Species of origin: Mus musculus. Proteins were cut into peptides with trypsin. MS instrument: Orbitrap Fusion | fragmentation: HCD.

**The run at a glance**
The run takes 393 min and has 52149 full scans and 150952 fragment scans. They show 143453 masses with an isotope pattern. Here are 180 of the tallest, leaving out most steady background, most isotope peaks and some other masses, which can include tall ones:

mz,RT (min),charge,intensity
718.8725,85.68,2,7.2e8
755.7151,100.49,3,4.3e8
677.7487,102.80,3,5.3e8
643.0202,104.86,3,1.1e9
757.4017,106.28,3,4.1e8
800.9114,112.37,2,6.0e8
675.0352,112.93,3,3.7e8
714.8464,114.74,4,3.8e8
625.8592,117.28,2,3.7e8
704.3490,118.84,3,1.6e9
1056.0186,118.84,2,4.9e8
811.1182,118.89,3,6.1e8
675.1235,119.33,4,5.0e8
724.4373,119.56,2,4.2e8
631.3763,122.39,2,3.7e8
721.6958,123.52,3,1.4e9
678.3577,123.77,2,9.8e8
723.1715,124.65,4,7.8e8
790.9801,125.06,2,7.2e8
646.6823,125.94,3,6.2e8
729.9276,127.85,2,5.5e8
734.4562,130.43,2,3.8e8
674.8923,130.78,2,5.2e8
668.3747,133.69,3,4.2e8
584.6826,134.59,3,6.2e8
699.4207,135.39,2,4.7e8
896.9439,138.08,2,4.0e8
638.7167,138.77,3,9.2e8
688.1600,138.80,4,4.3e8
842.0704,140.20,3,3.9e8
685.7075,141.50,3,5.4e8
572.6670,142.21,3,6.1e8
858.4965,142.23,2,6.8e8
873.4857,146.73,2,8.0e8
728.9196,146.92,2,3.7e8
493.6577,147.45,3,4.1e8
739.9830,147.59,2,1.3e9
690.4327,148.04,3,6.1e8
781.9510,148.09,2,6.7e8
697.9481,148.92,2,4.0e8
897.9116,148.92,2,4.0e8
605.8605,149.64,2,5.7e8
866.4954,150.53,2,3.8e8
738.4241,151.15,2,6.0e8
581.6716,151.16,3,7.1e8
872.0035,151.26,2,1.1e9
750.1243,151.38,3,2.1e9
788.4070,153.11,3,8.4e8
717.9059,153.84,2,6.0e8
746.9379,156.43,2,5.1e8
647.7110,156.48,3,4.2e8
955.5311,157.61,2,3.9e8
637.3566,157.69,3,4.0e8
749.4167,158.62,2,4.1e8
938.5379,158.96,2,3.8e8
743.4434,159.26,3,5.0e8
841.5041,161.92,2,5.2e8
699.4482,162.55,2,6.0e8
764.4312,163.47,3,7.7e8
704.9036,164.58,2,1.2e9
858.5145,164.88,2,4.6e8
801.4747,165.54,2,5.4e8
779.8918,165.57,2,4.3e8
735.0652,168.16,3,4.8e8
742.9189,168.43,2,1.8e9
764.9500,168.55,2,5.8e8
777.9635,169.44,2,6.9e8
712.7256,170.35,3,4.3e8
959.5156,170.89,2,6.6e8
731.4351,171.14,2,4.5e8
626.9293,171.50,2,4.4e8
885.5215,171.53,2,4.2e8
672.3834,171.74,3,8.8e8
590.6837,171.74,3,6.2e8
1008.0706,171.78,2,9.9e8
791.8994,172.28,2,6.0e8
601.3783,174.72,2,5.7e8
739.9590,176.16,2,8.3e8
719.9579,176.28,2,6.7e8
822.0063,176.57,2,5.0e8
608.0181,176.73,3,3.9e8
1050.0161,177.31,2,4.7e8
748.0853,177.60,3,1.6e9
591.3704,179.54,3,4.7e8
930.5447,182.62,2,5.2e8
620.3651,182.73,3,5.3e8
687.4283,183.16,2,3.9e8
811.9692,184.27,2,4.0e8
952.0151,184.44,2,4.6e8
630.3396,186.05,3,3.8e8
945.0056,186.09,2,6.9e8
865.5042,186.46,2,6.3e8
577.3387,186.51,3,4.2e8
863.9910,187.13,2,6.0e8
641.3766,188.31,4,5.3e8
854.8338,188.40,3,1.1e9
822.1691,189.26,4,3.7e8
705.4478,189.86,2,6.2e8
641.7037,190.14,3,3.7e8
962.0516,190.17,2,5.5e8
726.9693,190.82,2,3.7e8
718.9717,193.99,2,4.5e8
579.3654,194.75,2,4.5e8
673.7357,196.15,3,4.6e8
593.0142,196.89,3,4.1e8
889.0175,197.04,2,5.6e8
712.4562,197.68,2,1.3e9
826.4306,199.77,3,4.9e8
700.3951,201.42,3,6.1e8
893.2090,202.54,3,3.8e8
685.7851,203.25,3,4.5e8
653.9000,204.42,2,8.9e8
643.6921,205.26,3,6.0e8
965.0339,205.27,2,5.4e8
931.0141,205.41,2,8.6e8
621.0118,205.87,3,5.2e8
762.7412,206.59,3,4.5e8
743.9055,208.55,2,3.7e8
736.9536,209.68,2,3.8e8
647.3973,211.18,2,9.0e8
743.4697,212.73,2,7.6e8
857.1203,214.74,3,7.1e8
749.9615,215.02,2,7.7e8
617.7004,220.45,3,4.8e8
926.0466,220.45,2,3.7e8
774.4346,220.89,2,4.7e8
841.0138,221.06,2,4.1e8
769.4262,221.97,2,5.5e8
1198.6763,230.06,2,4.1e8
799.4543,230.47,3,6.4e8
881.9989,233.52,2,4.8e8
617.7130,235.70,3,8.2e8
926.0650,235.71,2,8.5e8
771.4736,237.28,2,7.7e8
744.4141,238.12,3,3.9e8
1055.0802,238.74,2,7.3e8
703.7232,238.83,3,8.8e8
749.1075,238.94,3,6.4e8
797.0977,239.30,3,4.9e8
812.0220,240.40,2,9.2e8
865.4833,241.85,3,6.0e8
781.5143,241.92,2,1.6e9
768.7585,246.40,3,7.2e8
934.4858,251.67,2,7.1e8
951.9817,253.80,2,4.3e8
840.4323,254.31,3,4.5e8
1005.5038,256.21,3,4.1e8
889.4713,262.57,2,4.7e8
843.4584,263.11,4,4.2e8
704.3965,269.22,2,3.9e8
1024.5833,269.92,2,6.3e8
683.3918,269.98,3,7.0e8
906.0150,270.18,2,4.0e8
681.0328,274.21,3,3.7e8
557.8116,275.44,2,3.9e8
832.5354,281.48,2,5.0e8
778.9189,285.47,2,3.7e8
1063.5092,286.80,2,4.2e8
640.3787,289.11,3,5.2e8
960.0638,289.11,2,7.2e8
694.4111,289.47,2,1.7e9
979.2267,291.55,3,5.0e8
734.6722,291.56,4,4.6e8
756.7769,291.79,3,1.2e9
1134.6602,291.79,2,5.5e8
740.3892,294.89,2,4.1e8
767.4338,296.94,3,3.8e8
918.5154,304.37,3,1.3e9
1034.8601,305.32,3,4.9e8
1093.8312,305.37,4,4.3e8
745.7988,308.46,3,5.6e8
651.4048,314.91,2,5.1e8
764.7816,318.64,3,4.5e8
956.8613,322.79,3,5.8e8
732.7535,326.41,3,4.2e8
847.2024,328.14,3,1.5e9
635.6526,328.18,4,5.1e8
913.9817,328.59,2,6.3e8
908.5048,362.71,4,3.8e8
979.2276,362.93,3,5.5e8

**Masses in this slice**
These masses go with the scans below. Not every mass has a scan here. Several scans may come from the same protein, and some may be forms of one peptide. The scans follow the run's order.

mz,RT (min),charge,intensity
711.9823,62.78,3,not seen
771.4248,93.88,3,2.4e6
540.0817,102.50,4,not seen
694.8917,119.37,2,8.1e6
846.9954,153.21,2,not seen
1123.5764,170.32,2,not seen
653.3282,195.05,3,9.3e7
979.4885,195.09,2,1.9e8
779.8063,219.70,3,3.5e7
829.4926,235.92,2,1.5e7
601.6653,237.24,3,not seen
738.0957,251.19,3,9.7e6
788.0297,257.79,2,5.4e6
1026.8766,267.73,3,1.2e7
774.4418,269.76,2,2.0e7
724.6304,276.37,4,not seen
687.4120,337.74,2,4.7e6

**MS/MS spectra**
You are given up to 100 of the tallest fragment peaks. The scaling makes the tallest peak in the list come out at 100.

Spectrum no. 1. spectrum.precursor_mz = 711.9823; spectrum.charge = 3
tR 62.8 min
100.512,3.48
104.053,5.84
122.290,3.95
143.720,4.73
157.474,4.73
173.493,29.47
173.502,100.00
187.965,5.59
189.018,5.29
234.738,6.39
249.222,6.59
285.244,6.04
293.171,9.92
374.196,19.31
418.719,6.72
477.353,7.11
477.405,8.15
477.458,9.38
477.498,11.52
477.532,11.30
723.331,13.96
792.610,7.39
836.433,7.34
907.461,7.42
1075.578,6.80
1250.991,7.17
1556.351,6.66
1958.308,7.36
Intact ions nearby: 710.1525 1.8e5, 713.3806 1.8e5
Interpreted peaks: imm M = 104.053, y7 = 723.331, b6 = 836.433, b7 = 907.461
Putative peptide: (tmtpro)-AAC(cam)SAAAMEEDSEASSSR (60%)

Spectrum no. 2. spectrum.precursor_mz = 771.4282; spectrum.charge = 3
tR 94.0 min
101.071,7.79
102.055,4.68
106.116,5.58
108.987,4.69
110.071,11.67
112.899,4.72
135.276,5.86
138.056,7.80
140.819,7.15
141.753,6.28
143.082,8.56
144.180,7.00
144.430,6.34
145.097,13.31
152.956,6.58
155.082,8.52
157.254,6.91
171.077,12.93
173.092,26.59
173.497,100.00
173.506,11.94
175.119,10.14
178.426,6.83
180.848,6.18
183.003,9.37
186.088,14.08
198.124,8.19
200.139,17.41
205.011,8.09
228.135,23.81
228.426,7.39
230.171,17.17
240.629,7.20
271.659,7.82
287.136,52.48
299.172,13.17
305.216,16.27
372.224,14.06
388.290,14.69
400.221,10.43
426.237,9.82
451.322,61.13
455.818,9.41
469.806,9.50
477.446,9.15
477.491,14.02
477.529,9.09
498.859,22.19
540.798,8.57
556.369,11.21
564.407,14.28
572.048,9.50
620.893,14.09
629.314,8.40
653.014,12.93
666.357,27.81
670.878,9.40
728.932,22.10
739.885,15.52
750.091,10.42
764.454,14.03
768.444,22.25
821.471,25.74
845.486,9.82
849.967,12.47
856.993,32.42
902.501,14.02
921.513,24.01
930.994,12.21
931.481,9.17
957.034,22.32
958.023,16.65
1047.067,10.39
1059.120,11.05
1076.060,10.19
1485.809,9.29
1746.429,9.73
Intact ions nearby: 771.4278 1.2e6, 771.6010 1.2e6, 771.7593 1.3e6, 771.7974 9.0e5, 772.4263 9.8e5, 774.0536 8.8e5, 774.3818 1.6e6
Interpreted peaks: imm E = 102.055, a2 = 145.097, b2-H2O = 155.082, b2 = 173.092, b3 = 287.136, ANL internal = 299.172, intact tag = 305.216, a4 = 372.224, b4 = 400.221, y1 = 451.322, y3 2+ = 498.859, y4 2+ = 556.369, y2 = 564.407, y5 2+ = 620.893, y7 2+ = 728.932, y8 2+ = 764.454, y9 2+ = 821.471, y10 2+ = 856.993, y11 2+ = 921.513, b15 2+ = 931.481, y12 2+ = 957.034
Putative peptide: TANLAEANASEEDK(tmtpro)IK(tmtpro) (99%)

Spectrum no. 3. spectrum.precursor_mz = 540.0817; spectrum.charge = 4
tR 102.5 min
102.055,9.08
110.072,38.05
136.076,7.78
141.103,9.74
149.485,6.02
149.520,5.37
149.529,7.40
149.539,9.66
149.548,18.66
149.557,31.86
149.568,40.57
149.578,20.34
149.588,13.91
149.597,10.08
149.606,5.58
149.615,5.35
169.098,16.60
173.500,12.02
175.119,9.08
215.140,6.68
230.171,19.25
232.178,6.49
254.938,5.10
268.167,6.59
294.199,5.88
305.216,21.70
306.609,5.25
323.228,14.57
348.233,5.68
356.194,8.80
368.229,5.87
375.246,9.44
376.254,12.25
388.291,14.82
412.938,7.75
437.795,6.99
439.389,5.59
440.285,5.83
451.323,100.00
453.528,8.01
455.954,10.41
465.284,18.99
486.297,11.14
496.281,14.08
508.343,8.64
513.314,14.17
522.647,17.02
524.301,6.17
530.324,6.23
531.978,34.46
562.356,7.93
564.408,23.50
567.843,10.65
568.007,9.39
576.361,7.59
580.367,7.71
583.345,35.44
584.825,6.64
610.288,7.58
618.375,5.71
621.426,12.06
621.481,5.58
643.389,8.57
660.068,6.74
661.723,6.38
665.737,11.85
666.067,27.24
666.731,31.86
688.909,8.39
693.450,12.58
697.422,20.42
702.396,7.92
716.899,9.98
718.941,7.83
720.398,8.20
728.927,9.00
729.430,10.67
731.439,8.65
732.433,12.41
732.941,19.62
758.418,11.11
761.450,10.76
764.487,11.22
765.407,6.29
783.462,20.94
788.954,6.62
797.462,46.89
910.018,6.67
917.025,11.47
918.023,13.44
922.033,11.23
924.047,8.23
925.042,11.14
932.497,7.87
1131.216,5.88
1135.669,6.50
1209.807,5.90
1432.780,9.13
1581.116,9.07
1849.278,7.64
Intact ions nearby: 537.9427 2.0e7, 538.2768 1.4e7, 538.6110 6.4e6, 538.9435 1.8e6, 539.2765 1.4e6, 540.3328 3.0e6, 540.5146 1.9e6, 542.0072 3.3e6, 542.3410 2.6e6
Interpreted peaks: imm E = 102.055, intact tag = 305.216, y1 = 451.323, b6 3+ = 465.284, b8 3+ = 531.978, y2 = 564.408, b4-NH3 2+ = 567.843, b4 2+ = 576.361, b6-NH3 2+ = 688.909, y3 = 693.450, b6 2+ = 697.422, b7 2+ = 732.941, y4 = 764.487, b8-NH3 2+ = 788.954, b8 2+ = 797.462, y7 = 1135.669
Putative peptide: (tmtpro)-RK(tmtpro)EEIEAEIK(tmtpro) (98%)

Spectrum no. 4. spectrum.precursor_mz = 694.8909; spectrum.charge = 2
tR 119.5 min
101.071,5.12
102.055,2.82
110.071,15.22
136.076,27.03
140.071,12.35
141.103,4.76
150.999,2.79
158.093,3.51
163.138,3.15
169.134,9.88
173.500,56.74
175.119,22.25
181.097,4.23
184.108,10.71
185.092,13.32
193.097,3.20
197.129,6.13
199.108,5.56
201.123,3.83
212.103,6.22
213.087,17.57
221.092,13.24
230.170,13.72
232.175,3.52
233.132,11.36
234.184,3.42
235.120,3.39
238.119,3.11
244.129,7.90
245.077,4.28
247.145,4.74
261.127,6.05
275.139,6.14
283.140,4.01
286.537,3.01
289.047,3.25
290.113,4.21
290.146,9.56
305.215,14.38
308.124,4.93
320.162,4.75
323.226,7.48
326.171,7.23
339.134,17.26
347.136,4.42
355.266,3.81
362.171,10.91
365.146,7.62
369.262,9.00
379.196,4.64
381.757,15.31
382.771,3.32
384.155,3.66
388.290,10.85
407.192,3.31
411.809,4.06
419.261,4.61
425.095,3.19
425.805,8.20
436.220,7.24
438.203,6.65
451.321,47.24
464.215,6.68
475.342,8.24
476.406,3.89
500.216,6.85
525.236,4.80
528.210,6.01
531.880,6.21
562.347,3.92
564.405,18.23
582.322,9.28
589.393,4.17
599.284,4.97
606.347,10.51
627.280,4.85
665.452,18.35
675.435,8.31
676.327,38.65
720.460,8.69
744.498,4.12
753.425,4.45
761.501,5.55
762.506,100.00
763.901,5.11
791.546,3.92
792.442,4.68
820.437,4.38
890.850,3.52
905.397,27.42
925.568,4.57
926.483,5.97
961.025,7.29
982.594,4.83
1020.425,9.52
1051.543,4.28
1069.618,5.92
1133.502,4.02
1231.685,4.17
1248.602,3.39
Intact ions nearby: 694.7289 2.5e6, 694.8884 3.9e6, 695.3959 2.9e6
Interpreted peaks: imm Y = 136.076, a2 = 193.097, b2 = 221.092, GVS internal = 244.129, SGY-H2O internal = 290.113, intact tag = 305.215, SGY internal = 308.124, b3 = 320.162, YPT internal = 362.171, a4 = 379.196, b4 = 407.192, a5 = 436.220, y1 = 451.321, b5 = 464.215, y2 = 564.405, a6 = 599.284, b6 = 627.280, y3 = 665.452, y4-H2O = 744.498, y4 = 762.506, y5 = 925.568, y6 = 982.594, y7 = 1069.618
Putative peptide: YGVSGYPTLK(tmtpro) (99%)

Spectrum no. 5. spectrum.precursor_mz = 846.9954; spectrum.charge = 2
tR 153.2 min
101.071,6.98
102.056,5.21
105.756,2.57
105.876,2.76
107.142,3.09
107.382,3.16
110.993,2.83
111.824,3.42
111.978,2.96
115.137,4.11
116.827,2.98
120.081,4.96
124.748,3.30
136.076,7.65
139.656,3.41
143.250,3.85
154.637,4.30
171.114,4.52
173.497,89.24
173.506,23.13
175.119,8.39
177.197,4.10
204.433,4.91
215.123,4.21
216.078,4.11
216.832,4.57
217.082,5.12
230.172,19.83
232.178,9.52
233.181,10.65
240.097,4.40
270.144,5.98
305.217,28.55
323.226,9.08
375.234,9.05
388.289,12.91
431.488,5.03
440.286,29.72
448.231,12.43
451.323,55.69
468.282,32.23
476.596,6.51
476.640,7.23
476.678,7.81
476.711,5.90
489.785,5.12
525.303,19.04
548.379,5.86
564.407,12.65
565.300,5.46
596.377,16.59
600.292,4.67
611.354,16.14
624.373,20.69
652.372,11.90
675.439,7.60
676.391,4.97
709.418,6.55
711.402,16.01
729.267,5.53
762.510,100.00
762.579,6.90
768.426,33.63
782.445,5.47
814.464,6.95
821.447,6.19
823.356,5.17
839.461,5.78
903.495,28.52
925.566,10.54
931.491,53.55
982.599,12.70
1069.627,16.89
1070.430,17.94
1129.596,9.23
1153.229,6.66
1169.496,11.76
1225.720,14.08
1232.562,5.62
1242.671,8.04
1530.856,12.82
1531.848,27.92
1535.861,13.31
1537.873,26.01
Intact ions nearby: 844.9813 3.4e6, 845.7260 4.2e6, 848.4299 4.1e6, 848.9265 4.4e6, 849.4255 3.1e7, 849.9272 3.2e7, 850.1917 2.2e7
Compared with scan 4, the neutral mass is about 304.21 Da heavier. Shared peaks include that scan's y1, y2, y4, y5, y6 and y7. Moved by the same mass: that scan's b2 to 525.303, b3 to 624.373, b4 to 711.402, b5 to 768.426, b6 to 931.491.
Interpreted peaks: imm Y = 136.076, intact tag = 305.217, a1 = 440.286, y1 = 451.323, b1 = 468.282, b2 = 525.303, y2 = 564.407, a3 = 596.377, b3 = 624.373, b4 = 711.402, y4 = 762.510, b5 = 768.426, a6 = 903.495, y5 = 925.566, b6 = 931.491, y6 = 982.599, y7 = 1069.627, b8 = 1129.596, y9 = 1225.720, b9 = 1242.671
Putative peptide: (tmtpro)-YGVSGYPTLK(tmtpro) (99%)

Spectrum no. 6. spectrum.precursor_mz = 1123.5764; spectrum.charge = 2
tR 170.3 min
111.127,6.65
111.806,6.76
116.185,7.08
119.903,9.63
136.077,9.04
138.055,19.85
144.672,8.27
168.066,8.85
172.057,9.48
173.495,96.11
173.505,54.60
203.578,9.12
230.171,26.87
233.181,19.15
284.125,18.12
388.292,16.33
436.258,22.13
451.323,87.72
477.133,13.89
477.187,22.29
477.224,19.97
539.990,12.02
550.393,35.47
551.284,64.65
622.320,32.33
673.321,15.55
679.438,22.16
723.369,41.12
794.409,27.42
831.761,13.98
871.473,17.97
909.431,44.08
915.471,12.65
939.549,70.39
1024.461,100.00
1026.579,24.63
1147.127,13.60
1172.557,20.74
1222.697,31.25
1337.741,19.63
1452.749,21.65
Interpreted peaks: imm Y = 136.077, b1 = 436.258, y1 = 451.323, y2 = 550.393, b2 = 551.284, b3 = 622.320, PSPYEV internal = 673.321, y3 = 679.438, b4 = 723.369, b5 = 794.409, b6 = 909.431, y5 = 939.549, b7 = 1024.461, y6 = 1026.579, y8 = 1222.697, y9 = 1337.741, y10 = 1452.749
Putative peptide: (tmtpro)-MDATAN(deam)DVPSPYEVK(tmtpro) (99%)

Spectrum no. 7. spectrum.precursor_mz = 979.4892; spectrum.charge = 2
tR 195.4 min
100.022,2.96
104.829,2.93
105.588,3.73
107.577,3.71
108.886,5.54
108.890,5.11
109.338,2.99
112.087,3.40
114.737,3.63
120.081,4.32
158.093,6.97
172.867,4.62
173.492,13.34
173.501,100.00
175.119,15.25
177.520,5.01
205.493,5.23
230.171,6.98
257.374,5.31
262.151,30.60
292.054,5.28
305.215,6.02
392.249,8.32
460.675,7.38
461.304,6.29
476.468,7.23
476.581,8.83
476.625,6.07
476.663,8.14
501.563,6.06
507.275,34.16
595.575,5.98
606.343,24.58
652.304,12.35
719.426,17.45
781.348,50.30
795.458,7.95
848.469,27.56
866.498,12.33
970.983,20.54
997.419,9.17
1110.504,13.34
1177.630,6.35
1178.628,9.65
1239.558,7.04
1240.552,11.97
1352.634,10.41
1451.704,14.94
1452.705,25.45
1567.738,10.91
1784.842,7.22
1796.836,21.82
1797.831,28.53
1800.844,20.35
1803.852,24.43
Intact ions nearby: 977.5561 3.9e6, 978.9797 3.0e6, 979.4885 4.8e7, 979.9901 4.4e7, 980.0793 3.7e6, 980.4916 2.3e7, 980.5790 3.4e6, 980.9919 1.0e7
Interpreted peaks: imm R-NH3 = 112.087, imm F = 120.081, y1-NH3 = 158.093, y1 = 175.119, y2 = 262.151, intact tag = 305.215, b1 = 392.249, b2 = 507.275, b3 = 606.343, y5 = 652.304, b4 = 719.426, y6 = 781.348, b5 = 848.469, prec-NH3 2+ = 970.983, y8 = 997.419, y9 = 1110.504, b8 = 1177.630, y10 = 1239.558, y11 = 1352.634, y12 = 1451.704, y12 isotope = 1452.705
Putative peptide: (tmtpro)-SDVLELTDENFESR (99%)

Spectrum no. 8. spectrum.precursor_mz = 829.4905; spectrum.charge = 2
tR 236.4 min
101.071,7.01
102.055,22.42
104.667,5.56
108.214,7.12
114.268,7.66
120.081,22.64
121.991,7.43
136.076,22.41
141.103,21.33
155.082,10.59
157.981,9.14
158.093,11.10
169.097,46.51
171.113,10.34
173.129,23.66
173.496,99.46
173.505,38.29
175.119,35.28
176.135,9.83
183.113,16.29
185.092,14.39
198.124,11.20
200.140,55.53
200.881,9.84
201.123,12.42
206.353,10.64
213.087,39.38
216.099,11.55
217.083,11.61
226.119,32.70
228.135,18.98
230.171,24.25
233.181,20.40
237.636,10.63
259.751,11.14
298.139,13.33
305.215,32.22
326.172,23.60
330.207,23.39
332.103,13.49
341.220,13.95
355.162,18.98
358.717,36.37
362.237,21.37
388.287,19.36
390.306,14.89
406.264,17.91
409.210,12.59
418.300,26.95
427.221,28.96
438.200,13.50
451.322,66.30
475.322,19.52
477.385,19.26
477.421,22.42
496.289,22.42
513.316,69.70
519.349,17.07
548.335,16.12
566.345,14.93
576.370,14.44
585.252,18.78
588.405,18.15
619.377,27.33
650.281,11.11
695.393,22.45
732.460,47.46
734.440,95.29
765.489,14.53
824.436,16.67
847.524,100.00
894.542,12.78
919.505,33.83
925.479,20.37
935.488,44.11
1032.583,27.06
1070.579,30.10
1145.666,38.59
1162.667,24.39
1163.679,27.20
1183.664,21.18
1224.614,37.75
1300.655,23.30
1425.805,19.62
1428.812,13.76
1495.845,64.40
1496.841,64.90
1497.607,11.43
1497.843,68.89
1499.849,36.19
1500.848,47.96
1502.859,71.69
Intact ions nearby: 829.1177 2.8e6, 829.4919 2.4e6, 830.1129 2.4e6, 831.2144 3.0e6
Interpreted peaks: imm Q = 101.071, y1-NH3 = 158.093, y1 = 175.119, intact tag = 305.215, b1 = 362.237, b2 = 475.322, y4-NH3 = 496.289, y4 = 513.316, b3 = 588.405, b6 = 919.505, b7 = 1032.583, y9 = 1070.579, b8 = 1145.666, y10 = 1183.664
Putative peptide: (tmtpro)-GLLGC(cam)NIIPLQR (90%)

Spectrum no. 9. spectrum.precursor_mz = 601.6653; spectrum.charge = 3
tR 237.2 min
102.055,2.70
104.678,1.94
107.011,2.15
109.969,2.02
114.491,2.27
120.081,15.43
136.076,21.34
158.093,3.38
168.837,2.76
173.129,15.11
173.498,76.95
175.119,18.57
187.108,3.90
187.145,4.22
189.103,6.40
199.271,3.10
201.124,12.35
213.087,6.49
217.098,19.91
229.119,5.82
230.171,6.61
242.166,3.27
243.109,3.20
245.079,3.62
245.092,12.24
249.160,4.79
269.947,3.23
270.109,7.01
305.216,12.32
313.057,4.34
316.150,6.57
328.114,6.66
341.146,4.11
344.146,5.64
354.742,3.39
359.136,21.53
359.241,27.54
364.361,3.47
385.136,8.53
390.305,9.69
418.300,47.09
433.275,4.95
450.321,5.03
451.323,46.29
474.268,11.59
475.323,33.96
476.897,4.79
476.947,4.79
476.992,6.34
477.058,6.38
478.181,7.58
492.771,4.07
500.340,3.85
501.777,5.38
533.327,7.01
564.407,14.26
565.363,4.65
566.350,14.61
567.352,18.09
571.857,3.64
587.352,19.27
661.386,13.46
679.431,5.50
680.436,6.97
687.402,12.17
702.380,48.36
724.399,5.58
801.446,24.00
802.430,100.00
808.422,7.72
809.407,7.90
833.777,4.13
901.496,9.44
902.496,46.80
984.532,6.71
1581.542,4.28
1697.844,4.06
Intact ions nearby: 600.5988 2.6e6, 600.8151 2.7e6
Interpreted peaks: y1-NH3 = 158.093, VT-CO internal = 173.129, y1 = 175.119, VT internal = 201.124, PD internal = 213.087, DI internal = 229.119, GPD internal = 270.109, intact tag = 305.216, DVT internal = 316.150, PDD internal = 328.114, DID internal = 344.146, y3 = 359.241, GPDD internal = 385.136, a1 = 390.305, b1 = 418.300, y4 = 474.268, b2 = 475.323, y9-NH3 2+ = 492.771, y5 = 587.352, b4 = 687.402, y6 = 702.380, y7 = 801.446, b5 = 802.430, b6 = 901.496, y8 = 902.496, b7-H2O = 984.532
Putative peptide: (tmtpro)-LGPDDVTVDIDAIR (99%)

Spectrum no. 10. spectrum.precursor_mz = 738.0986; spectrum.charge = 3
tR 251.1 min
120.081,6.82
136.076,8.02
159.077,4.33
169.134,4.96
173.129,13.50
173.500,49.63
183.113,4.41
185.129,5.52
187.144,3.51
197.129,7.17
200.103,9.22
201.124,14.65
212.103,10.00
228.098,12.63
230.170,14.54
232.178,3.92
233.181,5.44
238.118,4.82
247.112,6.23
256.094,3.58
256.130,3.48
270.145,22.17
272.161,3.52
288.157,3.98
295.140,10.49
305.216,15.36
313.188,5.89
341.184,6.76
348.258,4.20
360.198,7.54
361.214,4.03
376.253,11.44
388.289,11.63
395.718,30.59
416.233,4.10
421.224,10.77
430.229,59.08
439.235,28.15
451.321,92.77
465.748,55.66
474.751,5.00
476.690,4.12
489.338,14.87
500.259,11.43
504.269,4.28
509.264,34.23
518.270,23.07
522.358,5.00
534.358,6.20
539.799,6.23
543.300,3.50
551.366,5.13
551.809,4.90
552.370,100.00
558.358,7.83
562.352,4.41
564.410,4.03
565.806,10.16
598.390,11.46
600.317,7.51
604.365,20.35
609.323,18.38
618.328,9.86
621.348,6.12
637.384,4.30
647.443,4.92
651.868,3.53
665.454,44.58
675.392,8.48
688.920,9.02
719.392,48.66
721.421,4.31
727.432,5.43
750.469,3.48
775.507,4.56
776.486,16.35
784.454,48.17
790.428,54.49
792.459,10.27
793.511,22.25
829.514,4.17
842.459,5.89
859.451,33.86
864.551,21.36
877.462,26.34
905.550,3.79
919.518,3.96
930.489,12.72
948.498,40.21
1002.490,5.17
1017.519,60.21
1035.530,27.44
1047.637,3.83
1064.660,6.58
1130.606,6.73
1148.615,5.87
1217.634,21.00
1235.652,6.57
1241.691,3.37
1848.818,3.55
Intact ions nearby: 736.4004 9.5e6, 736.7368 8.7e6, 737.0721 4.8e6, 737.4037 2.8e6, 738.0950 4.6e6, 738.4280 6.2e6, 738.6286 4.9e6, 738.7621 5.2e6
Interpreted peaks: AS internal = 159.077, SI-CO internal = 173.129, SI-H2O internal = 183.113, LA internal = 185.129, AQ internal = 200.103, SI internal = 201.124, SIS-H2O internal = 270.145, ASI internal = 272.161, SIS internal = 288.157, intact tag = 305.216, LAQ internal = 313.188, a1 = 348.258, b1 = 376.253, y1 = 451.321, b2 = 489.338, y2-H2O = 534.358, y2 = 552.370, b3 = 604.365, y3-H2O = 647.443, y3 = 665.454, b4 = 719.392, y4-H2O = 775.507, y4-NH3 = 776.486, b5 = 790.428, y4 = 793.511, b6-H2O = 859.451, y5 = 864.551, b6 = 877.462, b7-H2O = 930.489, b7 = 948.498, b8-H2O = 1017.519, b8 = 1035.530, y7-NH3 = 1047.637, y7 = 1064.660, b9-H2O = 1130.606, b9 = 1148.615, b10-H2O = 1217.634, b10 = 1235.652
Putative peptide: (tmtpro)-AIDDASASISLAQLTK(tmtpro) (99%)

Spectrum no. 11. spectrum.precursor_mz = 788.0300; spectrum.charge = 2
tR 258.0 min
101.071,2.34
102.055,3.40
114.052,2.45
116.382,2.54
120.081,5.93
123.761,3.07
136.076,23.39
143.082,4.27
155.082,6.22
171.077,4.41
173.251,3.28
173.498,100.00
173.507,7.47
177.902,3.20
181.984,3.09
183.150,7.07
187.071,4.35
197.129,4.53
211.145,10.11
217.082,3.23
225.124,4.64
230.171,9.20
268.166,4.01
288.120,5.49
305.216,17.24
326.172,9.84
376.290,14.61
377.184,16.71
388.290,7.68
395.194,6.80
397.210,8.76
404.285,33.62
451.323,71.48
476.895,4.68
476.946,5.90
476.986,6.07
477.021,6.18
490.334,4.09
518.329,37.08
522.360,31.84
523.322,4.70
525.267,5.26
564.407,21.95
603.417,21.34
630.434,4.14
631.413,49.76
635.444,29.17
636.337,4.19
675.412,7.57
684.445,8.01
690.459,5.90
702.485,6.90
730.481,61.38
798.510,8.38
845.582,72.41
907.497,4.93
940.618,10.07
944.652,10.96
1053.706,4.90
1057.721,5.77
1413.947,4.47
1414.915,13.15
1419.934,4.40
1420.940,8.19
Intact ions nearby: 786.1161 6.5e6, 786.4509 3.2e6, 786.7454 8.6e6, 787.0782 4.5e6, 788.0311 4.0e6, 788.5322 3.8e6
Interpreted peaks: PL-CO internal = 183.150, VP internal = 197.129, PL internal = 211.145, intact tag = 305.216, a1 = 376.290, b1 = 404.285, y1 = 451.323, a2 = 490.334, b2 = 518.329, y2 = 522.360, a3 = 603.417, b3 = 631.413, y3 = 635.444, a4 = 702.485, b4 = 730.481, y5 = 845.582, b6 = 940.618, y6 = 944.652, b7 = 1053.706
Putative peptide: (tmtpro)-VNIVPLIAK(tmtpro) (95%)

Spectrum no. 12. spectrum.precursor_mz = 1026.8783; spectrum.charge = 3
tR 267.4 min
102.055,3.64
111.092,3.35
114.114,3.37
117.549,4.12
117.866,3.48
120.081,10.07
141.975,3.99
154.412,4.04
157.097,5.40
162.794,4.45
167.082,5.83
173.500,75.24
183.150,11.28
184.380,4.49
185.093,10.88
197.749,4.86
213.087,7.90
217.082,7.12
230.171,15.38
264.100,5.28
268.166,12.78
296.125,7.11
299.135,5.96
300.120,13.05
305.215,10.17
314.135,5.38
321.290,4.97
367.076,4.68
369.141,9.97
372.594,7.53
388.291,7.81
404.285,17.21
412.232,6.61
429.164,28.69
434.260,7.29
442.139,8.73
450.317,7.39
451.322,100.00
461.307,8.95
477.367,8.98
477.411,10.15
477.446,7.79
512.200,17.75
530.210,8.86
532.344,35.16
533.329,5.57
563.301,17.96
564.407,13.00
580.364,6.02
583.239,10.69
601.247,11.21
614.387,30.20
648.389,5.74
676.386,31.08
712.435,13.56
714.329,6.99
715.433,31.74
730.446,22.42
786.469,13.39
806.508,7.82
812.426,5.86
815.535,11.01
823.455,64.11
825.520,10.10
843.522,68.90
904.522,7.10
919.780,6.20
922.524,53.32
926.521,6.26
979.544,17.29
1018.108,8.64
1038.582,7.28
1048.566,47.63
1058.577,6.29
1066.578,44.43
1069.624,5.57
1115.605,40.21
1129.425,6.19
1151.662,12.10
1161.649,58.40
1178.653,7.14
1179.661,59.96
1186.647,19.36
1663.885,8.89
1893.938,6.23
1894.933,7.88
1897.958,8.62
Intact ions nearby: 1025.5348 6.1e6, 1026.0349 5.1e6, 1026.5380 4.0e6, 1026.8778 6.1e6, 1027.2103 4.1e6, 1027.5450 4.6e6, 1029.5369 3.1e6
Interpreted peaks: imm E = 102.055, imm F = 120.081, VG internal = 157.097, PS-H2O internal = 167.082, PS internal = 185.093, SE internal = 217.082, PSE-H2O internal = 296.125, intact tag = 305.215, PSE internal = 314.135, PSED internal = 429.164, b1 = 434.260, y1 = 451.322, PSEDT internal = 530.210, b2 = 563.301, PSEDTA internal = 601.247, y2 = 614.387, a3 = 648.389, b3 = 676.386, y3 = 715.433, y4 = 786.469, b4 = 823.455, b5 = 922.524, b6 = 979.544, a7 = 1038.582, b7-H2O = 1048.566, y7 = 1058.577, b7 = 1066.578, y8 = 1115.605, a8 = 1151.662, b8-H2O = 1161.649, b8 = 1179.661, y9 = 1186.647
Putative peptide: (tmtpro)-EELFVGSLPSEDTALAGSQGATYK(tmtpro) (99%)

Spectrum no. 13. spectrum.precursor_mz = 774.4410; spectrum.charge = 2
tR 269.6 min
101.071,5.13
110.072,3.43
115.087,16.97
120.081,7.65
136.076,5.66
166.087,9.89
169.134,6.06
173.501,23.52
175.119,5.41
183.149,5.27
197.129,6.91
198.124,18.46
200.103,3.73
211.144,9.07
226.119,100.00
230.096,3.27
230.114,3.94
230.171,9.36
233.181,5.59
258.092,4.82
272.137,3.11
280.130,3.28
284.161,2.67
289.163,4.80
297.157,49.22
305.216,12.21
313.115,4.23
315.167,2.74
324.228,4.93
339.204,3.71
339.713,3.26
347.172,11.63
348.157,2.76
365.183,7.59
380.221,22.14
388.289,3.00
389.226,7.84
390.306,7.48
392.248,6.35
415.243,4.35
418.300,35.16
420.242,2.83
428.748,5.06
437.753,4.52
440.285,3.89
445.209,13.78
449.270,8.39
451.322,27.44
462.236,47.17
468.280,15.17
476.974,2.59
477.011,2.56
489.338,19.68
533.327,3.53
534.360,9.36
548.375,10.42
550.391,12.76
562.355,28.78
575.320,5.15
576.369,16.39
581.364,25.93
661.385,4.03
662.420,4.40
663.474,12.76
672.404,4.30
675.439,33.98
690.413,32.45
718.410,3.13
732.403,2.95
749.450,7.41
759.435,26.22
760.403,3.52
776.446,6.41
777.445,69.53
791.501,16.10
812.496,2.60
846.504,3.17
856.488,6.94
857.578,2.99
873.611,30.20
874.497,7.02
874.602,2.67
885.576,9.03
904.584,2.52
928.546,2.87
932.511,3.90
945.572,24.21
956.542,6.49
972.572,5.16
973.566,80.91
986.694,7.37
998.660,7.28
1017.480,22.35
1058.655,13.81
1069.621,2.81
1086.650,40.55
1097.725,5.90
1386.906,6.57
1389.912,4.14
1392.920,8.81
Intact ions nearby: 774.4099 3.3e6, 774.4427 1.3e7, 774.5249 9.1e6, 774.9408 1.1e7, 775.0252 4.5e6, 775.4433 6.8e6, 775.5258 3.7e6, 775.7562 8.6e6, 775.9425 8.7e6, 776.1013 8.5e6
Interpreted peaks: imm Q = 101.071, imm F = 120.081, y1 = 166.087, SPV internal = 284.161, PQA internal = 297.157, intact tag = 305.216, LPQ internal = 339.204, y3-H2O = 347.172, y3-NH3 = 348.157, y3 = 365.183, a1 = 390.306, b1 = 418.300, y4-NH3 = 445.209, y4 = 462.236, b2 = 489.338, a3 = 548.375, y5 = 575.320, b3 = 576.369, a4 = 662.420, b4-H2O = 672.404, b4 = 690.413, a5 = 749.450, b5-H2O = 759.435, b5 = 777.445, a6 = 846.504, b6-H2O = 856.488, b6 = 874.497, a7 = 945.572, b7-NH3 = 956.542, b7 = 973.566, a8 = 1058.655, b8-NH3 = 1069.621, b8 = 1086.650
Putative peptide: (tmtpro)-LASNSPVLPQAF (99%)

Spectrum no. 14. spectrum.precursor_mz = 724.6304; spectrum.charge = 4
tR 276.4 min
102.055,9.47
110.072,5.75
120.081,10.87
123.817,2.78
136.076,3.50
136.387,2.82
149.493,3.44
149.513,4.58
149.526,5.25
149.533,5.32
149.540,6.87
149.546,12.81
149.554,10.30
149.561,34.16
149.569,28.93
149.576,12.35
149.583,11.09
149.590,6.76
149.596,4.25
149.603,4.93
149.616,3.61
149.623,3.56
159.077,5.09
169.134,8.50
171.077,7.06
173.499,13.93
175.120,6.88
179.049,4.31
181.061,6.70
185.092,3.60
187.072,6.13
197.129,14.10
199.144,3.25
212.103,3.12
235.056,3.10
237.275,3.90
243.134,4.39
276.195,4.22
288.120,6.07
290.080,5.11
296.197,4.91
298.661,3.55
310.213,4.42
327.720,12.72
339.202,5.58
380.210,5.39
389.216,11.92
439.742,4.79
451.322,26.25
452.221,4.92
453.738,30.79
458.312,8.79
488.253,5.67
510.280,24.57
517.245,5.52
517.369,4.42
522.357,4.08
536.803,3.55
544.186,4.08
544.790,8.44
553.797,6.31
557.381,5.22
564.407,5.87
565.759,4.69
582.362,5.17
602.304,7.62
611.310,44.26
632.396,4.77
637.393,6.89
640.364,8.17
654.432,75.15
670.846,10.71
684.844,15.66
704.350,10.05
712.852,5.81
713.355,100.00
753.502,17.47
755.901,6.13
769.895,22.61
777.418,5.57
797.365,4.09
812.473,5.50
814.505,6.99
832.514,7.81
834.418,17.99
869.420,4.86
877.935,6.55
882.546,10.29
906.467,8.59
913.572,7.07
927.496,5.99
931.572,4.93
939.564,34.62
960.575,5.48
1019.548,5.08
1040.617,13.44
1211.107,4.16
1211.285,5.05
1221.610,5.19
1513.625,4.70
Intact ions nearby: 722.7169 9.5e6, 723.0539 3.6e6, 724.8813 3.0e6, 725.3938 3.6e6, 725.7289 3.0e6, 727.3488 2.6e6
Interpreted peaks: imm E = 102.055, imm H = 110.072, imm F = 120.081, TG internal = 159.077, VP-CO internal = 169.134, y1 = 175.120, GE internal = 187.072, VP internal = 197.129, VV internal = 199.144, EL internal = 243.134, TGE internal = 288.120, VPV internal = 296.197, y6 2+ = 327.720, b4-H2O 2+ = 380.210, b4 2+ = 389.216, b5 2+ = 453.738, y4 = 458.312, b6 2+ = 510.280, b7-H2O 2+ = 544.790, b7 2+ = 553.797, y5 = 557.381, b8-H2O 2+ = 602.304, b8 2+ = 611.310, b3 = 640.364, y6 = 654.432, b9 2+ = 684.844, b10-H2O 2+ = 704.350, b10 2+ = 713.355, y7 = 753.502, b11 2+ = 769.895, b4 = 777.418, b12 2+ = 834.418, b13 2+ = 877.935, y8 = 882.546, b5 = 906.467, y9 = 939.564, b6 = 1019.548, y10 = 1040.617, b8 = 1221.610
Putative peptide: (tmtpro)-TFSHELSDFGLESTTGEVPVVAIR (99%)

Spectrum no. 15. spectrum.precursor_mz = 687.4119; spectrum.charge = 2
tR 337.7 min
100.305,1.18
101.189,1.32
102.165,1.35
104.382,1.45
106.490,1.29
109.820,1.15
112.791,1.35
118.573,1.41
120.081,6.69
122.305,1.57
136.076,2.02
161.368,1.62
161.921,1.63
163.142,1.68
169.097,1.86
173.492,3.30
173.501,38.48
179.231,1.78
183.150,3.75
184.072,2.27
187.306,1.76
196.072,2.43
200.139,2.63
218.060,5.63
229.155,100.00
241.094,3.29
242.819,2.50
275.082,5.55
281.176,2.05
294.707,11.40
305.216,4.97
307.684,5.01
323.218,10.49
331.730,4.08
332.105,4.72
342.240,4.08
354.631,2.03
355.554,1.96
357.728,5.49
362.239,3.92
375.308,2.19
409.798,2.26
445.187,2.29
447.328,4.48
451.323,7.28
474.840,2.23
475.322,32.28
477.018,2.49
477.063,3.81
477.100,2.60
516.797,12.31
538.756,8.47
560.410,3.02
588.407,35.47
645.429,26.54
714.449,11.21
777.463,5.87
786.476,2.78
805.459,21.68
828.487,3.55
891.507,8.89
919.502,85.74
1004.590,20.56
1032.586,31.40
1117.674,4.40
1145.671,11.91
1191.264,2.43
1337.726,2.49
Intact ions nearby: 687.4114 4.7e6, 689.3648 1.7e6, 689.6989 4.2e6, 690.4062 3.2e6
Compared with scan 8, this peptide measures about 284.16 Da lighter. Shared peaks include scan 8's b1, b2, b3, b6, b7 and b8. Shifted by that mass: that scan's y4 to 229.155 (y2 here).
Interpreted peaks: GC(cam) internal = 218.060, y2 = 229.155, C(cam)N internal = 275.082, intact tag = 305.216, GC(cam)N internal = 332.105, y3 = 342.240, b1 = 362.239, LGC(cam)N internal = 445.187, a2 = 447.328, b2 = 475.322, a3 = 560.410, b3 = 588.407, b4 = 645.429, a5 = 777.463, b5 = 805.459, a6 = 891.507, b6 = 919.502, a7 = 1004.590, b7 = 1032.586, a8 = 1117.674, b8 = 1145.671
Putative peptide: (tmtpro)-GLLGC(cam)NIIPL (99%)

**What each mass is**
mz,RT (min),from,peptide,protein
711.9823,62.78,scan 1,(tmtpro)-AAC(cam)SAAAMEEDSEASSSR (uncertain),"Ube3a, if the peptide is right"
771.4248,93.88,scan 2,TANLAEANASEEDK(tmtpro)IK(tmtpro),Rbbp6
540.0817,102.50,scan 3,(tmtpro)-RK(tmtpro)EEIEAEIK(tmtpro),Psmd9
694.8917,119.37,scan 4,YGVSGYPTLK(tmtpro),Pdia3
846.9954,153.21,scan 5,(tmtpro)-YGVSGYPTLK(tmtpro),Pdia3
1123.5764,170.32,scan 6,(tmtpro)-MDATAN(deam)DVPSPYEVK(tmtpro),Pdia3
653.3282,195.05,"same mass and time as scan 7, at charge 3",(tmtpro)-SDVLELTDENFESR,Pdia3
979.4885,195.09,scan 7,(tmtpro)-SDVLELTDENFESR,Pdia3
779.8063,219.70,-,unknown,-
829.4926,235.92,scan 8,(tmtpro)-GLLGC(cam)NIIPLQR,Psmd9
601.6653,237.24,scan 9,(tmtpro)-LGPDDVTVDIDAIR,Ube3a
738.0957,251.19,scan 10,(tmtpro)-AIDDASASISLAQLTK(tmtpro),Rbbp6
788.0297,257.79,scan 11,(tmtpro)-VNIVPLIAK(tmtpro),Septin5 (or a close relative)
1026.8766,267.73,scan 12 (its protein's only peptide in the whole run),(tmtpro)-EELFVGSLPSEDTALAGSQGATYK(tmtpro),Noc4l (rests on one peptide)
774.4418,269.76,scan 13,(tmtpro)-LASNSPVLPQAF,Psmd9
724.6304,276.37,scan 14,(tmtpro)-TFSHELSDFGLESTTGEVPVVAIR,Pdia3
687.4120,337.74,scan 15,(tmtpro)-GLLGC(cam)NIIPL,Psmd9

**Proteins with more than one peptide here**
- Scans 2 and 10: 2 peptides of E3 ubiquitin-protein ligase RBBP6 (Rbbp6, P97868). These scans cover residues 101-132 of its 1790 residues.
- Scans 3, 8, 13 and 15: 4 peptides of 26S proteasome non-ATPase regulatory subunit 9 (Psmd9, Q9CR00). These scans cover residues 29-38, 124-135 and 211-222 of its 222 residues.
- Scans 4, 5, 6, 7 and 14: 4 peptides of Protein disulfide-isomerase A3 (Pdia3, P27773). These scans cover residues 25-38, 95-104, 306-329 and 434-448 of its 505 residues.